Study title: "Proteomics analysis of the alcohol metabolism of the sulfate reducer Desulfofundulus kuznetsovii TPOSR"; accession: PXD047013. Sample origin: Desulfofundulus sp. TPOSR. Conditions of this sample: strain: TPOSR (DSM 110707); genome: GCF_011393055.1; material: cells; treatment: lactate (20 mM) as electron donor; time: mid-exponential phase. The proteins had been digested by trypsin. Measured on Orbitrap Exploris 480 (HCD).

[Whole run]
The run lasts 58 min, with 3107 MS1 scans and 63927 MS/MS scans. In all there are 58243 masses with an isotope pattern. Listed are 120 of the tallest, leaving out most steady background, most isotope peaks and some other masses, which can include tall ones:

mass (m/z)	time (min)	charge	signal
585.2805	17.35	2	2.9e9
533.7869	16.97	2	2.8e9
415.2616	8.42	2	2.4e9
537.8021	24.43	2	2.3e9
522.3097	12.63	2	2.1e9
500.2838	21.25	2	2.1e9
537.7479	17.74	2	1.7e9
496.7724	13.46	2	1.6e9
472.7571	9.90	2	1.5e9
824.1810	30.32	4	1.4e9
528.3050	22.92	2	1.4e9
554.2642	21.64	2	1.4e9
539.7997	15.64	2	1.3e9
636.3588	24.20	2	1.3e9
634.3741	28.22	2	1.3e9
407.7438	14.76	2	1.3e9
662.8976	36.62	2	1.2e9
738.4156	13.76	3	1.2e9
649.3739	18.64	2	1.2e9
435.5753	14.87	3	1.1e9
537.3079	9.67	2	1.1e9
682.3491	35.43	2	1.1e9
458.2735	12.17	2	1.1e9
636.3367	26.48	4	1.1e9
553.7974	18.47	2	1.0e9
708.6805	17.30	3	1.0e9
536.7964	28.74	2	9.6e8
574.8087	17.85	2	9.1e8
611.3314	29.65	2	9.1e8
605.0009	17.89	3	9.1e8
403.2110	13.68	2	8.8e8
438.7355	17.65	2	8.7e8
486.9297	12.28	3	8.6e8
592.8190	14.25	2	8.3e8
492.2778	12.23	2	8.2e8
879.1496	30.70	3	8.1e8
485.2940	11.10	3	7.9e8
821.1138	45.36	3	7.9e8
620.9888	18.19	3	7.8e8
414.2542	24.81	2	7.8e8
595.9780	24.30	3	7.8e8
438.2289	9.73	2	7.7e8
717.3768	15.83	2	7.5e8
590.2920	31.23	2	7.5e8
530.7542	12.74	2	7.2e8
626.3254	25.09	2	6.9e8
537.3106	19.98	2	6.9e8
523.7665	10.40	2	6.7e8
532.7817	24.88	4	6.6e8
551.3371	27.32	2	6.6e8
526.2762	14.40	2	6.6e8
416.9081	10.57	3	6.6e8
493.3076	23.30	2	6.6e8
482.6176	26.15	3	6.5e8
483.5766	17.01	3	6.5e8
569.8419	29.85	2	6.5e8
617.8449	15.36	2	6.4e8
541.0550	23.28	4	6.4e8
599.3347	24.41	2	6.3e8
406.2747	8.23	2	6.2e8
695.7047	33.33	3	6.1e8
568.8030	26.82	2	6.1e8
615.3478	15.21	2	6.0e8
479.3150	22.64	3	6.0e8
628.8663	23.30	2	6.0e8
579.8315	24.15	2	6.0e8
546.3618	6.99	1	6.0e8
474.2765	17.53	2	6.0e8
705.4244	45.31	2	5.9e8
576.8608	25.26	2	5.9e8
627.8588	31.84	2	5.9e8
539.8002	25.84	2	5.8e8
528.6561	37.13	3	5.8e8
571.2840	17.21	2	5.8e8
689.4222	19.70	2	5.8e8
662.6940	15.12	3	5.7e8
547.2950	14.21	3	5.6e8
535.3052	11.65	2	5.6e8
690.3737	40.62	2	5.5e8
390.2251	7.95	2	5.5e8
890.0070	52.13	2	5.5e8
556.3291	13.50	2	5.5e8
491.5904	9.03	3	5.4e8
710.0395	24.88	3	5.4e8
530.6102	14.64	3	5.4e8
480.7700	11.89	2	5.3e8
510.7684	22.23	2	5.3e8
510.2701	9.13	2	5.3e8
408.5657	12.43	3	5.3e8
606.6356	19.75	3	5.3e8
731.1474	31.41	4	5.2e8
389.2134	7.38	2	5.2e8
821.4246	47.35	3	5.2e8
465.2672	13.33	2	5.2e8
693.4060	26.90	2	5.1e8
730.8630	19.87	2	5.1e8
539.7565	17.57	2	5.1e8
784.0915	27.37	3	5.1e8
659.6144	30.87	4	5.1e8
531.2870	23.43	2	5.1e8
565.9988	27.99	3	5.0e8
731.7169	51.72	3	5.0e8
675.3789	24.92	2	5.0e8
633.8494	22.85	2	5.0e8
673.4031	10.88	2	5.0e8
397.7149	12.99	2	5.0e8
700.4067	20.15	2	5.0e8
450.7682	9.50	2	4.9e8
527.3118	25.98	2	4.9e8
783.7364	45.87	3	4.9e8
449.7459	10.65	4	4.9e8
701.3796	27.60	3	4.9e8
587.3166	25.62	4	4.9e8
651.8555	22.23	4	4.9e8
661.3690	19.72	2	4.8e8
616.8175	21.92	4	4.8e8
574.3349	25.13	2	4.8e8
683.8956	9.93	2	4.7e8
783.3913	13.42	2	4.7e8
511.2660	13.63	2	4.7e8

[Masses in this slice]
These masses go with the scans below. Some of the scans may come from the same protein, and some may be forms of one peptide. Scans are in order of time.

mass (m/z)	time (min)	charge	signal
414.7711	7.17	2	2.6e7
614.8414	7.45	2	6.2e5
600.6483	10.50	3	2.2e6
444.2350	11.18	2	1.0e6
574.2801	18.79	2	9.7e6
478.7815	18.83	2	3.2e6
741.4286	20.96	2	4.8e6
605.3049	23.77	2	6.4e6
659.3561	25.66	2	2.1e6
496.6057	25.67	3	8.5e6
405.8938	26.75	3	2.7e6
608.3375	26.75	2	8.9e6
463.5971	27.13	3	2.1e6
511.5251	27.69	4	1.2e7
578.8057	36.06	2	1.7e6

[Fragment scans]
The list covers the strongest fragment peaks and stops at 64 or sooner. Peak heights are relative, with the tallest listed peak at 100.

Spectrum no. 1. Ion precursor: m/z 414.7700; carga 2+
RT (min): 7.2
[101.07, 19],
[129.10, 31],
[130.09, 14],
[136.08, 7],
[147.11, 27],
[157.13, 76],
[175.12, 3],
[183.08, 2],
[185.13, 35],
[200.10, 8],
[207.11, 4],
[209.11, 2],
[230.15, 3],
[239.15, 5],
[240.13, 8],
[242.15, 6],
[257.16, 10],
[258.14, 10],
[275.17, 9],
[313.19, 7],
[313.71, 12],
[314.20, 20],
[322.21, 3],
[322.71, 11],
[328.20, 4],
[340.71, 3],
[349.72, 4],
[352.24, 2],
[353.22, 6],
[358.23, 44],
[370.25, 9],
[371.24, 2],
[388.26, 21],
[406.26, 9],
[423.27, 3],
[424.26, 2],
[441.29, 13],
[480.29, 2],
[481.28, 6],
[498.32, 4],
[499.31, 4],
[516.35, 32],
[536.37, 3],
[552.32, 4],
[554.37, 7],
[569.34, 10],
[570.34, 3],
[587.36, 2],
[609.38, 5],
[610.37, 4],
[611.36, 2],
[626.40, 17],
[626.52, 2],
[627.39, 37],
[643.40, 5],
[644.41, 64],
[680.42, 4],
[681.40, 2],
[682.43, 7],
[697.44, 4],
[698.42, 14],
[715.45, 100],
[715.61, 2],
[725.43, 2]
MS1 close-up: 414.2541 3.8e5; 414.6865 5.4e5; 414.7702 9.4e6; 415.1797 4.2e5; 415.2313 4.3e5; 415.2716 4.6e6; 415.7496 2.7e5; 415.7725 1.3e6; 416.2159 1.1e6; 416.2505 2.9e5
Peak labels:
- 147.11: y1 +K
- 275.17: y3 +GA
- 388.26: y4 +L
- 516.35: y5 +K
- 644.41: y6 +Q
- 322.71: y6^2
- 715.45: y7 +A
- 358.23: y7^2
- 185.13: b2 +LA
- 313.19: b3 +Q
- 441.29: b4 +K
- 554.37: b5 +L
- 682.43: b7 +GA
- 129.10: y1-18
- 130.09: y1-17
- 257.16: y3-18
- 258.14: y3-17
- 370.25: y4-18
- 627.39: y6-17
- 314.20: y6-17^2
- 698.42: y7-17
- 349.72: y7-17^2
- 423.27: b4-18
- 424.26: b4-17
- 157.13: a2
- 406.26: parent-17^2
- 200.10: int. AQ
- 242.15: int. LGA
- 328.20: int. AQK
- 101.07: immonium Q
Peptide call: LAQKLGAK
Chance of being right: 99%
Source protein: Uncharacterized conserved protein YacL, contains PIN and TRAM domains (SAMN02745219_01604, A0A1M6G2T1, Desulfofundulus thermosubterraneus)

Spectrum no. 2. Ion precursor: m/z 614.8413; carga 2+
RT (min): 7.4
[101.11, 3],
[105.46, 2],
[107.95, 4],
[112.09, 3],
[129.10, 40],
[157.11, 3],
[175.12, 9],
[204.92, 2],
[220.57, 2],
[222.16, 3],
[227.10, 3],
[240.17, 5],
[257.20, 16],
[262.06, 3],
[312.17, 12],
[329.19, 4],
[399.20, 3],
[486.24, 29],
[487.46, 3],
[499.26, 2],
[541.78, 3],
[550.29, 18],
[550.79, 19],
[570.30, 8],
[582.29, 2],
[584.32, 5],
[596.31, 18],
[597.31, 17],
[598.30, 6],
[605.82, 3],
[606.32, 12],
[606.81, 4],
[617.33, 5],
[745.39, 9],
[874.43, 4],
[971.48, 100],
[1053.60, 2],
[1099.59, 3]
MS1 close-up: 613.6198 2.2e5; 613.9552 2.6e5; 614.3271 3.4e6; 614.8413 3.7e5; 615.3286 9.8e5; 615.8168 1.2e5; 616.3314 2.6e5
Peak labels:
- 175.12: y1 +R
- 617.33: y5
- 745.39: y6 +Q
- 874.43: y7 +E
- 971.48: y8 +P
- 486.24: y8^2
- 1099.59: y9 +K
- 550.29: y9^2
- 257.20: b2 +KK
- 157.11: y1-18
- 541.78: y9-17^2
- 240.17: b2-17
- 101.11: a1
- 227.10: int. PE
- 112.09: immonium R-17
- 550.79: y9^2+i
Peptide call: KKPEQEEALR picked at isotope +1
Chance of being right: 99%
Source protein: Transposase, IS605 OrfB family, central region (SAMN02745219_00708, A0A1M6CPI9, Desulfofundulus thermosubterraneus)

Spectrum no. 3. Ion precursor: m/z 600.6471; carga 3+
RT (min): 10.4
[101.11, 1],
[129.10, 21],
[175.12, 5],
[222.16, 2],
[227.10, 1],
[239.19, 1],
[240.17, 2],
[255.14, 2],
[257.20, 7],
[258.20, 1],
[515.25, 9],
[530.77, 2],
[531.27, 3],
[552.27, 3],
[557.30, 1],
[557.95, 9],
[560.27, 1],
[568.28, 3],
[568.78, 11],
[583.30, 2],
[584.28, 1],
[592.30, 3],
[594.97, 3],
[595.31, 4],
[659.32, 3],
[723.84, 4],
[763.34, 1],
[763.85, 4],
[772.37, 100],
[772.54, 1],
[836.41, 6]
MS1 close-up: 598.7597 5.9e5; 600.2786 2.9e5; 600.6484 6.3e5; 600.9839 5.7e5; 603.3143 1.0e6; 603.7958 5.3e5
Peak labels:
- 175.12: y1 +R
- 530.77: y9^2
- 595.31: y10^2 +E
- 659.32: y11^2 +Q
- 723.84: y12^2 +E
- 772.37: y13^2 +P
- 515.25: y13^3
- 836.41: y14^2 +K
- 557.95: y14^3
- 257.20: b2 +KK
- 129.10: b2^2
- 763.85: y13-17^2
- 239.19: b2-18
- 240.17: b2-17
- 101.11: a1
- 594.97: parent-17^3
- 227.10: int. PE
- 531.27: y9^2+i
Peptide call: KKPEQEEALREASER
Chance of being right: 99%
Source protein: Transposase, IS605 OrfB family, central region (SAMN02745219_00708, A0A1M6CPI9, Desulfofundulus thermosubterraneus)

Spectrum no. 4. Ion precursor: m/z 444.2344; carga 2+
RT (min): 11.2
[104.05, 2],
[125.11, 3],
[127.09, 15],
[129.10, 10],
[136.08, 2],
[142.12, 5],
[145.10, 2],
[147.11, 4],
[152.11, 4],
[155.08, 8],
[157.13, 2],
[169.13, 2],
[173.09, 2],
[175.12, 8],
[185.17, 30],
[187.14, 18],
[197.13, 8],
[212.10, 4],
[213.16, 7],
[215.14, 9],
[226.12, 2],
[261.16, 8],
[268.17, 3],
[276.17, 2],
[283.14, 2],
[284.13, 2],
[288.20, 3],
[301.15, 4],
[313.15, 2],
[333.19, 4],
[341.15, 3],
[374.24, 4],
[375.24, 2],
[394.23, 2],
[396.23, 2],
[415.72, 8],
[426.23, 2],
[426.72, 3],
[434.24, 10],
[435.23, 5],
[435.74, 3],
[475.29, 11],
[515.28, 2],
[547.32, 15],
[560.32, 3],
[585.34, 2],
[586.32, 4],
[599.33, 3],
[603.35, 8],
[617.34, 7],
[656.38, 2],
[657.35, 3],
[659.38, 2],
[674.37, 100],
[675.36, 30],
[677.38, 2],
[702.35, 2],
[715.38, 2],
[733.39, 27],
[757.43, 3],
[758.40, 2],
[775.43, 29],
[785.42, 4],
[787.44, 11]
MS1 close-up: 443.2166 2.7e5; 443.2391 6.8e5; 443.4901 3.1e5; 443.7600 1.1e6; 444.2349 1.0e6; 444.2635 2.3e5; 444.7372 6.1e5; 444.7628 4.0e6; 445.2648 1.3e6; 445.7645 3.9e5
Peak labels:
- 175.12: y1 +R
- 276.17: y2 +T
- 333.19: y3 +G
- 434.24: y4 +T
- 547.32: y5 +L
- 733.39: y7 +GE
- 415.72: y8^2 +P
- 155.08: b2 +GP
- 212.10: b3 +G
- 341.15: b4 +E
- 715.38: y7-18
- 127.09: a2
- 313.15: a4
- 435.23: parent-18^2
- 284.13: int. PGE
Peptide call: GPGELTGTR
Chance of being right: 99%
Source protein: ATP-dependent DNA helicase RecG (SAMN02745219_02875, A0A1M6KG89, Desulfofundulus thermosubterraneus)

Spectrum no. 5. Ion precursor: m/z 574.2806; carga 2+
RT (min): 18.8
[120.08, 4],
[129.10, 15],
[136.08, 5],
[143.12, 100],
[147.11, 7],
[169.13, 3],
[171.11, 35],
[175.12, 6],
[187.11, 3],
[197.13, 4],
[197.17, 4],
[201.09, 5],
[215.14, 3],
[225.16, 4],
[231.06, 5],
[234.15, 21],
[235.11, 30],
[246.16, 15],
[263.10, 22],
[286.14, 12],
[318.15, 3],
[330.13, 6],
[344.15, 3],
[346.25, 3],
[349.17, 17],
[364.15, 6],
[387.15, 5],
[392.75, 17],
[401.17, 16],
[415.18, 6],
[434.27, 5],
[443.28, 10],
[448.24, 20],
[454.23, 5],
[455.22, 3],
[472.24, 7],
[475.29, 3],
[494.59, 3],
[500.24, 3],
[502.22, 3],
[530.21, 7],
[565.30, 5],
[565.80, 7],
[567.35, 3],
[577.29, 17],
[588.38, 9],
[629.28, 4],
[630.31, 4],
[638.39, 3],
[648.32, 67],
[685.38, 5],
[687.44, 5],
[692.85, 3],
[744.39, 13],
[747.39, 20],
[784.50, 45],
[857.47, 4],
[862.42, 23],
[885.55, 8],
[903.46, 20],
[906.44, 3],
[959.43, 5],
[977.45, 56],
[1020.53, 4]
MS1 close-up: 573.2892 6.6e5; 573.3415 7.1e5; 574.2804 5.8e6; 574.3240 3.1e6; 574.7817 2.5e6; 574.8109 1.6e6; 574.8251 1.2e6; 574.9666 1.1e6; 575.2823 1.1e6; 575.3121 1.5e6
Peak labels:
- 147.11: y1 +K
- 234.15: y2 +S
- 349.17: y3 +D
- 448.24: y4 +V
- 577.29: y5 +E
- 648.32: y6 +A
- 747.39: y7 +V
- 862.42: y8 +D
- 977.45: y9 +D
- 171.11: b2 +GL
- 286.14: b3 +D
- 401.17: b4 +D
- 500.24: b5 +V
- 129.10: y1-18
- 630.31: y6-18
- 959.43: y9-18
- 143.12: a2
- 472.24: a5
- 201.09: int. AE
- 231.06: int. DD
- 330.13: int. DDV
- 344.15: int. LDD
- 415.18: int. DVAE
Peptide call: GLDDVAEVDSK
Chance of being right: 99%
Source protein: Uncharacterized conserved protein YacL, contains PIN and TRAM domains (SAMN02745219_01604, A0A1M6G2T1, Desulfofundulus thermosubterraneus)
Another precursor seems to contribute: DFTPVIEKAK [z=2] - b2 263.10, y3 346.25, b3 364.15, y4 475.29, y5 588.38, y6 687.44, y7 784.50, y8 885.55

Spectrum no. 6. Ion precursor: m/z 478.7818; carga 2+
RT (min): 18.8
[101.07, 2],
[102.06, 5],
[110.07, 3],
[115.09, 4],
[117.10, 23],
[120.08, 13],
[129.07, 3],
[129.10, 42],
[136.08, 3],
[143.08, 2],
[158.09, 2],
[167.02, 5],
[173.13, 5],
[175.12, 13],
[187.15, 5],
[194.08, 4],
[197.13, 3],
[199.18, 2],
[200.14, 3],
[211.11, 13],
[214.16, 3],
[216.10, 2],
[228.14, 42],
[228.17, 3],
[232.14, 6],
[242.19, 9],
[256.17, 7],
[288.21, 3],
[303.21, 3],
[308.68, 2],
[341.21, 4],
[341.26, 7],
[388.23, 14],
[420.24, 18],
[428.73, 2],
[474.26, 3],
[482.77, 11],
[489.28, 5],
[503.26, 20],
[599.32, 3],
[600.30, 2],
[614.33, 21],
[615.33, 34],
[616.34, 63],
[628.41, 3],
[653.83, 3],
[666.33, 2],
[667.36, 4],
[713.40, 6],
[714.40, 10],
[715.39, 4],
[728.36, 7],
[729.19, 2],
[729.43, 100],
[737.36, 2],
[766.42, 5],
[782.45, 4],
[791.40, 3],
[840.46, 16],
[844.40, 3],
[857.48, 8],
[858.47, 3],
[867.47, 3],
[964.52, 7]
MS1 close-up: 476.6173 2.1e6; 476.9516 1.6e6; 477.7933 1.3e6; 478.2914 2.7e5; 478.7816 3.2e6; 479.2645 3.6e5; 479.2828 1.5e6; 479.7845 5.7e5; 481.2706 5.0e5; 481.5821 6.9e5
Peak labels:
- 175.12: y1 +R
- 388.23: y3 +NV
- 503.26: y4 +D
- 616.34: y5 +I
- 308.68: y5^2
- 729.43: y6 +I
- 857.48: y7 +Q
- 228.14: b2 +VQ
- 341.21: b3 +I
- 782.45: b7
- 158.09: y1-17
- 599.32: y5-17
- 840.46: y7-17
- 420.24: y7-18^2
- 211.11: b2-17
- 666.33: b6-17
- 200.14: a2
- 101.07: immonium Q
Peptide call: VQIIDNVR
Chance of being right: 65%
Runners-up: VQILDNVR 25%
Source protein: Uncharacterized conserved protein YacL, contains PIN and TRAM domains (SAMN02745219_01604, A0A1M6G2T1, Desulfofundulus thermosubterraneus)

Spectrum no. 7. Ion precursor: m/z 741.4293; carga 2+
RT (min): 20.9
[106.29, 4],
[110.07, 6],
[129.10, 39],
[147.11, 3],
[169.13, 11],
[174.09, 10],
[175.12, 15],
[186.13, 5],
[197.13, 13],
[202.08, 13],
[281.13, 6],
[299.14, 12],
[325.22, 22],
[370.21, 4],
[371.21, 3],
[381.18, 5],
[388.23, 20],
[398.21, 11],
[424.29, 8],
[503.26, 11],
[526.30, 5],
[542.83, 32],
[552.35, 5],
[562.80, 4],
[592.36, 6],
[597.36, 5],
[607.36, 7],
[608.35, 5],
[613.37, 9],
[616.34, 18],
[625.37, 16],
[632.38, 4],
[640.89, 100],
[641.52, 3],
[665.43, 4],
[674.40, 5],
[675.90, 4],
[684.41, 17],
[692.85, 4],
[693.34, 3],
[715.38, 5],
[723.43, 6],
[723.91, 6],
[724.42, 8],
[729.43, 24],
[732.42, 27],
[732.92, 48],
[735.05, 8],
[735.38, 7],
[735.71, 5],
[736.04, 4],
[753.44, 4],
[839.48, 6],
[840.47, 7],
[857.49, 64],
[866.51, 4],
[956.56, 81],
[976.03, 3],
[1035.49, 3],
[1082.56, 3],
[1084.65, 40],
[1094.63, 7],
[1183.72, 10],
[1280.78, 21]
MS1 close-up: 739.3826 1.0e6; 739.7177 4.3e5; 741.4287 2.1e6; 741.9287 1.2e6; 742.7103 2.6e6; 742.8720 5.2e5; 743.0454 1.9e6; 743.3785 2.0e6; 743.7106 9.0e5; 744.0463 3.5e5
Peak labels:
- 175.12: y1 +R
- 388.23: y3 +NV
- 503.26: y4 +D
- 616.34: y5 +I
- 729.43: y6 +I
- 857.49: y7 +Q
- 956.56: y8 +V
- 1084.65: y9 +K
- 542.83: y9^2
- 1183.72: y10 +V
- 592.36: y10^2
- 1280.78: y11 +P
- 640.89: y11^2
- 684.41: y12^2 +S
- 202.08: b2 +NS
- 299.14: b3 +P
- 398.21: b4 +V
- 526.30: b5 +K
- 625.37: b6 +V
- 866.51: b8 +QI
- 1094.63: b10 +ID
- 371.21: y3-17
- 839.48: y7-18
- 840.47: y7-17
- 632.38: y11-17^2
- 281.13: b3-18
- 381.18: b4-17
- 607.36: b6-18
- 608.35: b6-17
- 174.09: a2
- 370.21: a4
- 732.42: parent-18^2
- 732.92: parent-17^2
- 169.13: int. PV-28
- 197.13: int. PV
- 325.22: int. PVK
- 424.29: int. PVKV
- 552.35: int. PVKVQ
- 665.43: int. PVKVQI
Peptide call: NSPVKVQIIDNVR
Chance of being right: 99%
Source protein: Uncharacterized conserved protein YacL, contains PIN and TRAM domains (SAMN02745219_01604, A0A1M6G2T1, Desulfofundulus thermosubterraneus)

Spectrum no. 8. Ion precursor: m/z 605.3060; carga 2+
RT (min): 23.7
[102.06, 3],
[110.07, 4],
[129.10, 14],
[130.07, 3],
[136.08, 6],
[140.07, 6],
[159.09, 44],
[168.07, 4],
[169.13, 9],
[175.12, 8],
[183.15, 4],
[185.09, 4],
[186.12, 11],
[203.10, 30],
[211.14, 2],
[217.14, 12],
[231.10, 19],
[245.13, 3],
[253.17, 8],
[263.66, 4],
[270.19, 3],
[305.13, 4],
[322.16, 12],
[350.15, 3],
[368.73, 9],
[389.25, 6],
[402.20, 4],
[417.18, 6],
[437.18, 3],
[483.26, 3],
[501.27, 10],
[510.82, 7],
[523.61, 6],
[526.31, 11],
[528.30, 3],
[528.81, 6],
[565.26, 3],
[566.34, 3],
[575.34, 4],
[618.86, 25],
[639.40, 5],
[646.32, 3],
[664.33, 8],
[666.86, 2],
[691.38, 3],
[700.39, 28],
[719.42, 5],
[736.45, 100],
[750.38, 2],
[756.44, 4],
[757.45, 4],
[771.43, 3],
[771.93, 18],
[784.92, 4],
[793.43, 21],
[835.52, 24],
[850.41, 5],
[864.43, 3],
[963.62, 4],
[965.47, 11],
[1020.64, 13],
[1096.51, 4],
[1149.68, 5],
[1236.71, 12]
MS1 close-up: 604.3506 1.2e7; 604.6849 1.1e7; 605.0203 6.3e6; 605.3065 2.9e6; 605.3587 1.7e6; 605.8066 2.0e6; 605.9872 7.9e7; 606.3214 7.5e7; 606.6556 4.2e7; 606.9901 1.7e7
Peak labels:
- 750.38: y6
- 864.43: y7 +N
- 965.47: y8 +T
- 1096.51: y9 +M
- 245.13: b2 +IM
- 129.10: y1-18
- 217.14: a2
Peptide call: IMTNDFNLNK
Chance of being right: 90%
Source protein: Uncharacterized conserved protein YacL, contains PIN and TRAM domains (SAMN02745219_01604, A0A1M6G2T1, Desulfofundulus thermosubterraneus)
Another precursor seems to contribute: TEWYSEGKVPLHTLR [z=3] - y1 175.12, b2 231.10, y3 389.25, b3 417.18, y4 526.31, y5 639.40, y6 736.45, y7 835.52, y8 963.62, y9 1020.64, y10 1149.68, y11 1236.71

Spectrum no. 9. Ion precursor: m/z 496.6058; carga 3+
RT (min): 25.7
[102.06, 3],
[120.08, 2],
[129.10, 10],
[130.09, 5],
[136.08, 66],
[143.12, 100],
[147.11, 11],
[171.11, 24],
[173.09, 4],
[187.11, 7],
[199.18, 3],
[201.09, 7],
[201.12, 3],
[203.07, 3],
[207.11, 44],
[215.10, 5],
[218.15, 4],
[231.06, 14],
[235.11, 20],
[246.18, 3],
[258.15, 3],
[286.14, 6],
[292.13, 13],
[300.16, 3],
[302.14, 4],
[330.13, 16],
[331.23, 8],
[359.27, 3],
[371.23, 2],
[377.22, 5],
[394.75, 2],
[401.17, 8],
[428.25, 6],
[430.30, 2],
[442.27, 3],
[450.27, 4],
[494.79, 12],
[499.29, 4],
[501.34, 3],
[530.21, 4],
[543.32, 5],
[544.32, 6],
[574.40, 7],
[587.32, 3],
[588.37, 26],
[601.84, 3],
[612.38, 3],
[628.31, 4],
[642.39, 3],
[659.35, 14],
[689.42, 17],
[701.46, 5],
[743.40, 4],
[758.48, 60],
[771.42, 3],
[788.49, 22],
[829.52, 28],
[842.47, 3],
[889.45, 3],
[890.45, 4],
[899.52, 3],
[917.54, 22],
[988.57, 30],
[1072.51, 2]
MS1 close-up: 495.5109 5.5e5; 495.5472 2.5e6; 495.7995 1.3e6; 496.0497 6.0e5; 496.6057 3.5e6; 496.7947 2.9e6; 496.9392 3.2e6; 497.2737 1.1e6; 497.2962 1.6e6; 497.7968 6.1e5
Relative to scan 5, this peptide measures about 340.25 Da heavier. Recurring here: scan 5's b2, b3, b4 and y1. Moved by the same mass: that scan's y2 to 574.40 (y5 here), y3 to 689.42 (y6 here), y4 to 788.49 (y7 here), y5 to 917.54 (y8 here), y6 to 988.57 (y9 here).
Peak labels:
- 147.11: y1 +K
- 246.18: y2 +V
- 359.27: y3 +L
- 574.40: y5 +SK
- 689.42: y6 +D
- 788.49: y7 +V
- 394.75: y7^2
- 917.54: y8 +E
- 988.57: y9 +A
- 494.79: y9^2
- 544.32: y10^2 +V
- 601.84: y11^2 +D
- 659.35: y12^2 +D
- 171.11: b2 +GL
- 286.14: b3 +D
- 401.17: b4 +D
- 129.10: y1-18
- 130.09: y1-17
- 899.52: y8-18
- 450.27: y8-18^2
- 143.12: a2
- 258.15: a3
- 173.09: int. AE-28
- 187.11: int. DV-28
- 201.09: int. AE
- 203.07: int. DS
- 215.10: int. DV
- 231.06: int. DD
- 300.16: int. VAE
- 302.14: int. VDS
- 330.13: int. DDV
- 102.06: immonium E
Peptide call: GLDDVAEVDSKLVK
Chance of being right: 99%
Source protein: Uncharacterized conserved protein YacL, contains PIN and TRAM domains (SAMN02745219_01604, A0A1M6G2T1, Desulfofundulus thermosubterraneus)
Another precursor seems to contribute: YAGISAVLAK [z=2] - y2 218.15, b2 235.11, b3 292.13, y3 331.23, y4 430.30, y5 501.34, y6 588.37, y7 701.46, y8 758.48, y9 829.52

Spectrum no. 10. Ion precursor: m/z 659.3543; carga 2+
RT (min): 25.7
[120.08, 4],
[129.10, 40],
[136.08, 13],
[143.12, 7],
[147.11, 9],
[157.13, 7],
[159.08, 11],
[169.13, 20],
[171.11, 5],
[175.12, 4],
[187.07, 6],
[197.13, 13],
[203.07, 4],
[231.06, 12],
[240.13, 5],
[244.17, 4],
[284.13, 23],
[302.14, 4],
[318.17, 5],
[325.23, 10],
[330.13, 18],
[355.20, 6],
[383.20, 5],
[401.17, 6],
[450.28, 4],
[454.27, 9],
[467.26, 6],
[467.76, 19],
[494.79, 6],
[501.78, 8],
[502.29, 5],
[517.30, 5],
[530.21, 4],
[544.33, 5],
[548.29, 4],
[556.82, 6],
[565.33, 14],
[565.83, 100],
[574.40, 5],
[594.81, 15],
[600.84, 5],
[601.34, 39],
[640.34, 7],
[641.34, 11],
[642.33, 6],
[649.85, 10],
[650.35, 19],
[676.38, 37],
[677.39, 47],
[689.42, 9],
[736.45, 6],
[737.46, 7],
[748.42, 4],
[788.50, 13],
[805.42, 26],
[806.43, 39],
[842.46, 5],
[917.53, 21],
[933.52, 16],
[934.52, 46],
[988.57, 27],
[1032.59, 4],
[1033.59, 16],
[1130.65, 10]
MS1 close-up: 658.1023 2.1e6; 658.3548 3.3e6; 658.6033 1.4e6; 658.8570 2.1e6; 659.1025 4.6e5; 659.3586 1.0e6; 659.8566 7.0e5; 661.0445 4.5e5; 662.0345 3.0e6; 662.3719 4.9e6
Against scan 9, the neutral mass is about 170.10 Da lighter. The two peak together, so the shorter may have broken off the longer in the ion source. Shared peaks include scan 9's y1, y5, y6, y7, y8, y9, y9^2 and y10^2. Moved by the same mass: scan 9's b4 to 231.06 (b2 here).
Peak labels:
- 147.11: y1 +K
- 574.40: y5
- 689.42: y6 +D
- 788.50: y7 +V
- 917.53: y8 +E
- 988.57: y9 +A
- 494.79: y9^2
- 544.33: y10^2 +V
- 231.06: b2 +DD
- 330.13: b3 +V
- 401.17: b4 +A
- 530.21: b5 +E
- 129.10: y1-18
- 203.07: a2
- 302.14: a3
- 650.35: parent-18^2
Peptide call: DDVAEVDSKLVK
Chance of being right: 99%
Source protein: Uncharacterized conserved protein YacL, contains PIN and TRAM domains (SAMN02745219_01604, A0A1M6G2T1, Desulfofundulus thermosubterraneus)

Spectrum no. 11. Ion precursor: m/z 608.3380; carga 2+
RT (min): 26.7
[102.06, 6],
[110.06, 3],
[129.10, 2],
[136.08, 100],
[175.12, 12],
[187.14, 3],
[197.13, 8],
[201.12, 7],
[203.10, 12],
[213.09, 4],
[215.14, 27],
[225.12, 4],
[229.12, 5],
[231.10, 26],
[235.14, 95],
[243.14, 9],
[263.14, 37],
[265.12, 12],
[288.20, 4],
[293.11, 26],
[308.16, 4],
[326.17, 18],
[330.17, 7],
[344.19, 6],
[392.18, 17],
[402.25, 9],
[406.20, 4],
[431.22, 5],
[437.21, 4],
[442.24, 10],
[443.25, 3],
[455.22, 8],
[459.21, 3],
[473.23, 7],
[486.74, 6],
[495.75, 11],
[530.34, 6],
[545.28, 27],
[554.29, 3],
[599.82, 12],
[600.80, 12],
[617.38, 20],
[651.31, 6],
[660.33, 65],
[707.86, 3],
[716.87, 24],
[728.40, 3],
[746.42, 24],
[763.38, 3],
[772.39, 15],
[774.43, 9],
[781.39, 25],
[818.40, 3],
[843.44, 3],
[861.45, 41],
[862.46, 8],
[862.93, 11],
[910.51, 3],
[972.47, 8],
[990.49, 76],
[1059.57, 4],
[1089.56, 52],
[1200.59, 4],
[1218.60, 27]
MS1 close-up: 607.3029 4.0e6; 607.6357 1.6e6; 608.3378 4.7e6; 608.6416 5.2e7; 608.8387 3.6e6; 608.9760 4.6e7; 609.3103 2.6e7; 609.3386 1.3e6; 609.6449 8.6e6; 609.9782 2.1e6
Peak labels:
- 175.12: y1 +R
- 774.43: y6
- 1059.57: y9 +GLD
- 442.24: b4
- 910.51: b8
- 599.82: parent-17^2
Peptide call: RGLDILNQMR
Chance of being right: 90%
Source protein: Uncharacterized conserved protein YacL, contains PIN and TRAM domains (SAMN02745219_01604, A0A1M6G2T1, Desulfofundulus thermosubterraneus)
Another precursor seems to contribute: IYEISEVEDESKNLR [z=3] - y2 288.20, y3 402.25, b3 406.20, y4 530.34, y5 617.38, y6 746.42, y7 861.45, y8 990.49, y9 1089.56, y10 1218.60

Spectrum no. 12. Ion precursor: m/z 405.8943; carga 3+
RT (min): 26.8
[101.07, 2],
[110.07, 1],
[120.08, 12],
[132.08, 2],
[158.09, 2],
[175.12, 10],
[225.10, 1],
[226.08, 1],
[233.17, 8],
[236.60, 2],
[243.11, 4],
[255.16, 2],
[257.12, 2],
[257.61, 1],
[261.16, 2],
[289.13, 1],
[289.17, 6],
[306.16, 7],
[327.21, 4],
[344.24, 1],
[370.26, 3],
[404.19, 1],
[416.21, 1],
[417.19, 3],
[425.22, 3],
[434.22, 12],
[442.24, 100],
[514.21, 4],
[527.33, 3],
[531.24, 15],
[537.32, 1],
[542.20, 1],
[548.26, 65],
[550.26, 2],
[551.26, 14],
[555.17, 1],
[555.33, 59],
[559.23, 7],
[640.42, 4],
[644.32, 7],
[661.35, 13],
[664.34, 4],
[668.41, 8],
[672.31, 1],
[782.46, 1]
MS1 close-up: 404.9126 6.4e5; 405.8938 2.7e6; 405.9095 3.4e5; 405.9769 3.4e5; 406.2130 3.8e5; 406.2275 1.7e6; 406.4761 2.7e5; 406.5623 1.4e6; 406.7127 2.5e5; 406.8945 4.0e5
Peak labels:
- 175.12: y1 +R
- 306.16: y2 +M
- 434.22: y3 +Q
- 548.26: y4 +N
- 661.35: y5 +L
- 327.21: b3 +RGL
- 442.24: b4 +D
- 555.33: b5 +I
- 668.41: b6 +L
- 782.46: b7 +N
- 158.09: y1-17
- 416.21: y3-18
- 417.19: y3-17
- 531.24: y4-17
- 644.32: y5-17
- 425.22: b4-17
- 537.32: b5-18
- 527.33: a5
- 640.42: a6
- 243.11: int. NQ
- 101.07: immonium Q
Peptide call: RGLDILNQMR
Chance of being right: 99%
Source protein: Uncharacterized conserved protein YacL, contains PIN and TRAM domains (SAMN02745219_01604, A0A1M6G2T1, Desulfofundulus thermosubterraneus)

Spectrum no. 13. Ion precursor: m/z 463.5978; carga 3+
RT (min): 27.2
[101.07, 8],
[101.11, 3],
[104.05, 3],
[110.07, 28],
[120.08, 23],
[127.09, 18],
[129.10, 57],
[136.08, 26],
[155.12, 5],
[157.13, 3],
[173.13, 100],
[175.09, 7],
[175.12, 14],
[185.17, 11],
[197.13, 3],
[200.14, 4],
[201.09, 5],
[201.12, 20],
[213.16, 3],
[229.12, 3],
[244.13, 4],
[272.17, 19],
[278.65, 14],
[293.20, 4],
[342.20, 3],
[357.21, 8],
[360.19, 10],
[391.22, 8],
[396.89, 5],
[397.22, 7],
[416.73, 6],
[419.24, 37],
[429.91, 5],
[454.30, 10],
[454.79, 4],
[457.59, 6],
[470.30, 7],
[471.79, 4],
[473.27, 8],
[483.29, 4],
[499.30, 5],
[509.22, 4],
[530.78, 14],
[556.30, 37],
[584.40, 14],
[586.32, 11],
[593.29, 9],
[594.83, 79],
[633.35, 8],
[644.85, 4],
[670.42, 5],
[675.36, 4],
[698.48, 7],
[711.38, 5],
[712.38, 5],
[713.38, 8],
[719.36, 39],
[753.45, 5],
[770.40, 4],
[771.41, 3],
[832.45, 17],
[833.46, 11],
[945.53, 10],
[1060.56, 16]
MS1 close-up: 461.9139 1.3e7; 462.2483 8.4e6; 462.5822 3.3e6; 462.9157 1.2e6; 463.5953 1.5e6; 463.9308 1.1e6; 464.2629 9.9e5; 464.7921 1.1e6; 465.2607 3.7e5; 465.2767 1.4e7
Peak labels:
- 175.12: y1 +R
- 272.17: y2 +P
- 419.24: y3 +F
- 556.30: y4 +H
- 278.65: y4^2
- 719.36: y5 +Y
- 360.19: y5^2
- 832.45: y6 +L
- 416.73: y6^2
- 945.53: y7 +L
- 473.27: y7^2
- 1060.56: y8 +D
- 530.78: y8^2
- 594.83: y9^2 +K
- 396.89: y9^3
- 429.91: y10^3 +V
- 201.12: b2 +TV
- 670.42: b6
- 586.32: y9-17^2
- 173.13: a2
- 457.59: parent-18^3
- 244.13: int. KD
- 342.20: int. DLL
- 357.21: int. KDL
- 470.30: int. KDLL
- 101.11: immonium K
- 110.07: immonium H
- 120.08: immonium F
- 136.08: immonium Y
- 397.22: y9^3+i
Peptide call: TVKDLLYHFPR
Chance of being right: 99%
Source protein: ATP-dependent DNA helicase RecG (SAMN02745219_02875, A0A1M6KG89, Desulfofundulus thermosubterraneus)

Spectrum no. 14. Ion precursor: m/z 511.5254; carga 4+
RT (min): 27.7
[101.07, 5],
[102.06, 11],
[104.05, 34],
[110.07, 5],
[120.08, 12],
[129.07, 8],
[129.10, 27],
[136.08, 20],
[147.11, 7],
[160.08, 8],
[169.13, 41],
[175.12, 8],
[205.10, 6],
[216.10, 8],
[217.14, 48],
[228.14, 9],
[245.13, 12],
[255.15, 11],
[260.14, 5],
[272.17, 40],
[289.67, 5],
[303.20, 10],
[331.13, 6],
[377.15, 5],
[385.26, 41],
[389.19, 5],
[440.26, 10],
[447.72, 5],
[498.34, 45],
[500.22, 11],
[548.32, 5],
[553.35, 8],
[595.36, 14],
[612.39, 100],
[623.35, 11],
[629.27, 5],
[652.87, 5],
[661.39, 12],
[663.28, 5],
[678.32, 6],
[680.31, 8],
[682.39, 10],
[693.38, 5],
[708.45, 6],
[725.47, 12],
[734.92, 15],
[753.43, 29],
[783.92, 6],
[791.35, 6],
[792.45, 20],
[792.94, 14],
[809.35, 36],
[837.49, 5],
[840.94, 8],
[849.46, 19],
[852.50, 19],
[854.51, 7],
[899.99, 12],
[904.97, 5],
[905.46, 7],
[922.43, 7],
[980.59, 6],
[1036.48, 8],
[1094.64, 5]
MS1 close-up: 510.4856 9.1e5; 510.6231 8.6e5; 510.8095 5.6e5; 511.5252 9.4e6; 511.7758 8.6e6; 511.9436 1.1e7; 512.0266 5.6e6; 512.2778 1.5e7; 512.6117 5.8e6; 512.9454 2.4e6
Peak labels:
- 147.11: y1 +K
- 303.20: y3 +GV
- 440.26: y4 +H
- 553.35: y5 +L
- 682.39: y6 +E
- 228.14: y6^3
- 753.43: y7 +A
- 852.50: y8 +V
- 980.59: y9 +K
- 1094.64: y10 +N
- 661.39: y12^2 +NL
- 734.92: y13^2 +F
- 849.46: y15^2 +ND
- 899.99: y16^2 +T
- 245.13: b2 +IM
- 129.10: y1-18
- 595.36: y11-18^2
- 652.87: y12-17^2
- 783.92: y14-17^2
- 840.94: y15-17^2
- 217.14: a2
- 331.13: int. TND
- 377.15: int. NDF
- 102.06: immonium E
- 104.05: immonium M
- 110.07: immonium H
- 120.08: immonium F
Peptide call: IMTNDFNLNKVAELHGVK
Chance of being right: 99%
Source protein: Uncharacterized conserved protein YacL, contains PIN and TRAM domains (SAMN02745219_01604, A0A1M6G2T1, Desulfofundulus thermosubterraneus)

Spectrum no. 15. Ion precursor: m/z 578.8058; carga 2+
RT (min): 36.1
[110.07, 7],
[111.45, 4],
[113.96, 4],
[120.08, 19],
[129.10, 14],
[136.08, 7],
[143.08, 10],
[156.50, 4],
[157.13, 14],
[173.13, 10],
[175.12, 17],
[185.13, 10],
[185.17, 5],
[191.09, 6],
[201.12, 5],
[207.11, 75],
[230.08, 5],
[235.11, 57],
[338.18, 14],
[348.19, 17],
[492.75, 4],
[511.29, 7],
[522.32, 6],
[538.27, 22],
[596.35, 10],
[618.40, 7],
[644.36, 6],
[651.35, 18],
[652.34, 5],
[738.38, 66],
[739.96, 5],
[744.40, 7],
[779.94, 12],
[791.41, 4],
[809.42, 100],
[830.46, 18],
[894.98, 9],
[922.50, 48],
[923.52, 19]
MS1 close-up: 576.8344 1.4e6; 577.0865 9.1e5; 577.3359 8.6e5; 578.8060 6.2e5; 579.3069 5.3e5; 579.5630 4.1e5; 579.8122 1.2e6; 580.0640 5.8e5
Peak labels:
- 175.12: y1 +R
- 338.18: y2 +Y
- 538.27: y4 +AE
- 651.35: y5 +L
- 738.38: y6 +S
- 809.42: y7 +A
- 922.50: y8 +L
- 235.11: b2 +SF
- 348.19: b3 +L
- 791.41: y7-18
- 207.11: a2
- 157.13: int. LA-28
- 173.13: int. SL-28
- 185.13: int. LA
- 201.12: int. SL
- 120.08: immonium F
- 136.08: immonium Y
Peptide call: SFLASLAEYR
Chance of being right: 99%
Source protein: Transposase, IS605 OrfB family, central region (SAMN02745219_00708, A0A1M6CPI9, Desulfofundulus thermosubterraneus)

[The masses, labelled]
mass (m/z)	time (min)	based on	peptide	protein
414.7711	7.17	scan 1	LAQKLGAK	Uncharacterized conserved protein YacL, contains PIN and TRAM domains (A0A1M6G2T1)
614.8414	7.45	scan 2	KKPEQEEALR picked at isotope +1	Transposase, IS605 OrfB family, central region (A0A1M6CPI9)
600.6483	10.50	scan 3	KKPEQEEALREASER	Transposase, IS605 OrfB family, central region (A0A1M6CPI9)
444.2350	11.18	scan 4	GPGELTGTR	ATP-dependent DNA helicase RecG (A0A1M6KG89)
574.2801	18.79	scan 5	GLDDVAEVDSK	Uncharacterized conserved protein YacL, contains PIN and TRAM domains (A0A1M6G2T1)
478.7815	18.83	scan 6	VQIIDNVR (I or L uncertain)	Uncharacterized conserved protein YacL, contains PIN and TRAM domains (A0A1M6G2T1)
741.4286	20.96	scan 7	NSPVKVQIIDNVR	Uncharacterized conserved protein YacL, contains PIN and TRAM domains (A0A1M6G2T1)
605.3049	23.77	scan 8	IMTNDFNLNK	Uncharacterized conserved protein YacL, contains PIN and TRAM domains (A0A1M6G2T1)
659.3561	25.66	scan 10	DDVAEVDSKLVK	Uncharacterized conserved protein YacL, contains PIN and TRAM domains (A0A1M6G2T1)
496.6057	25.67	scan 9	GLDDVAEVDSKLVK	Uncharacterized conserved protein YacL, contains PIN and TRAM domains (A0A1M6G2T1)
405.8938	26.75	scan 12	RGLDILNQMR	Uncharacterized conserved protein YacL, contains PIN and TRAM domains (A0A1M6G2T1)
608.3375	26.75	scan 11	RGLDILNQMR	Uncharacterized conserved protein YacL, contains PIN and TRAM domains (A0A1M6G2T1)
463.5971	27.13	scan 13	TVKDLLYHFPR	ATP-dependent DNA helicase RecG (A0A1M6KG89)
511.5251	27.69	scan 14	IMTNDFNLNKVAELHGVK	Uncharacterized conserved protein YacL, contains PIN and TRAM domains (A0A1M6G2T1)
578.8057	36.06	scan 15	SFLASLAEYR	Transposase, IS605 OrfB family, central region (A0A1M6CPI9)

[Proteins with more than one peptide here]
- Scans 1, 5, 6, 7, 8, 9, 10, 11, 12 and 14: 9 peptides of Uncharacterized conserved protein YacL, contains PIN and TRAM domains (SAMN02745219_01604, A0A1M6G2T1, Desulfofundulus thermosubterraneus). These scans cover residues 218-227 and 229-281 of its 379 residues.
- Scans 2, 3 and 15: 3 peptides of Transposase, IS605 OrfB family, central region (SAMN02745219_00708, A0A1M6CPI9, Desulfofundulus thermosubterraneus). These scans cover residues 22-36 and 76-85 of its 464 residues.
- Scans 4 and 13: 2 peptides of ATP-dependent DNA helicase RecG (SAMN02745219_02875, A0A1M6KG89, Desulfofundulus thermosubterraneus). These scans cover residues 32-42 and 620-628 of its 690 residues.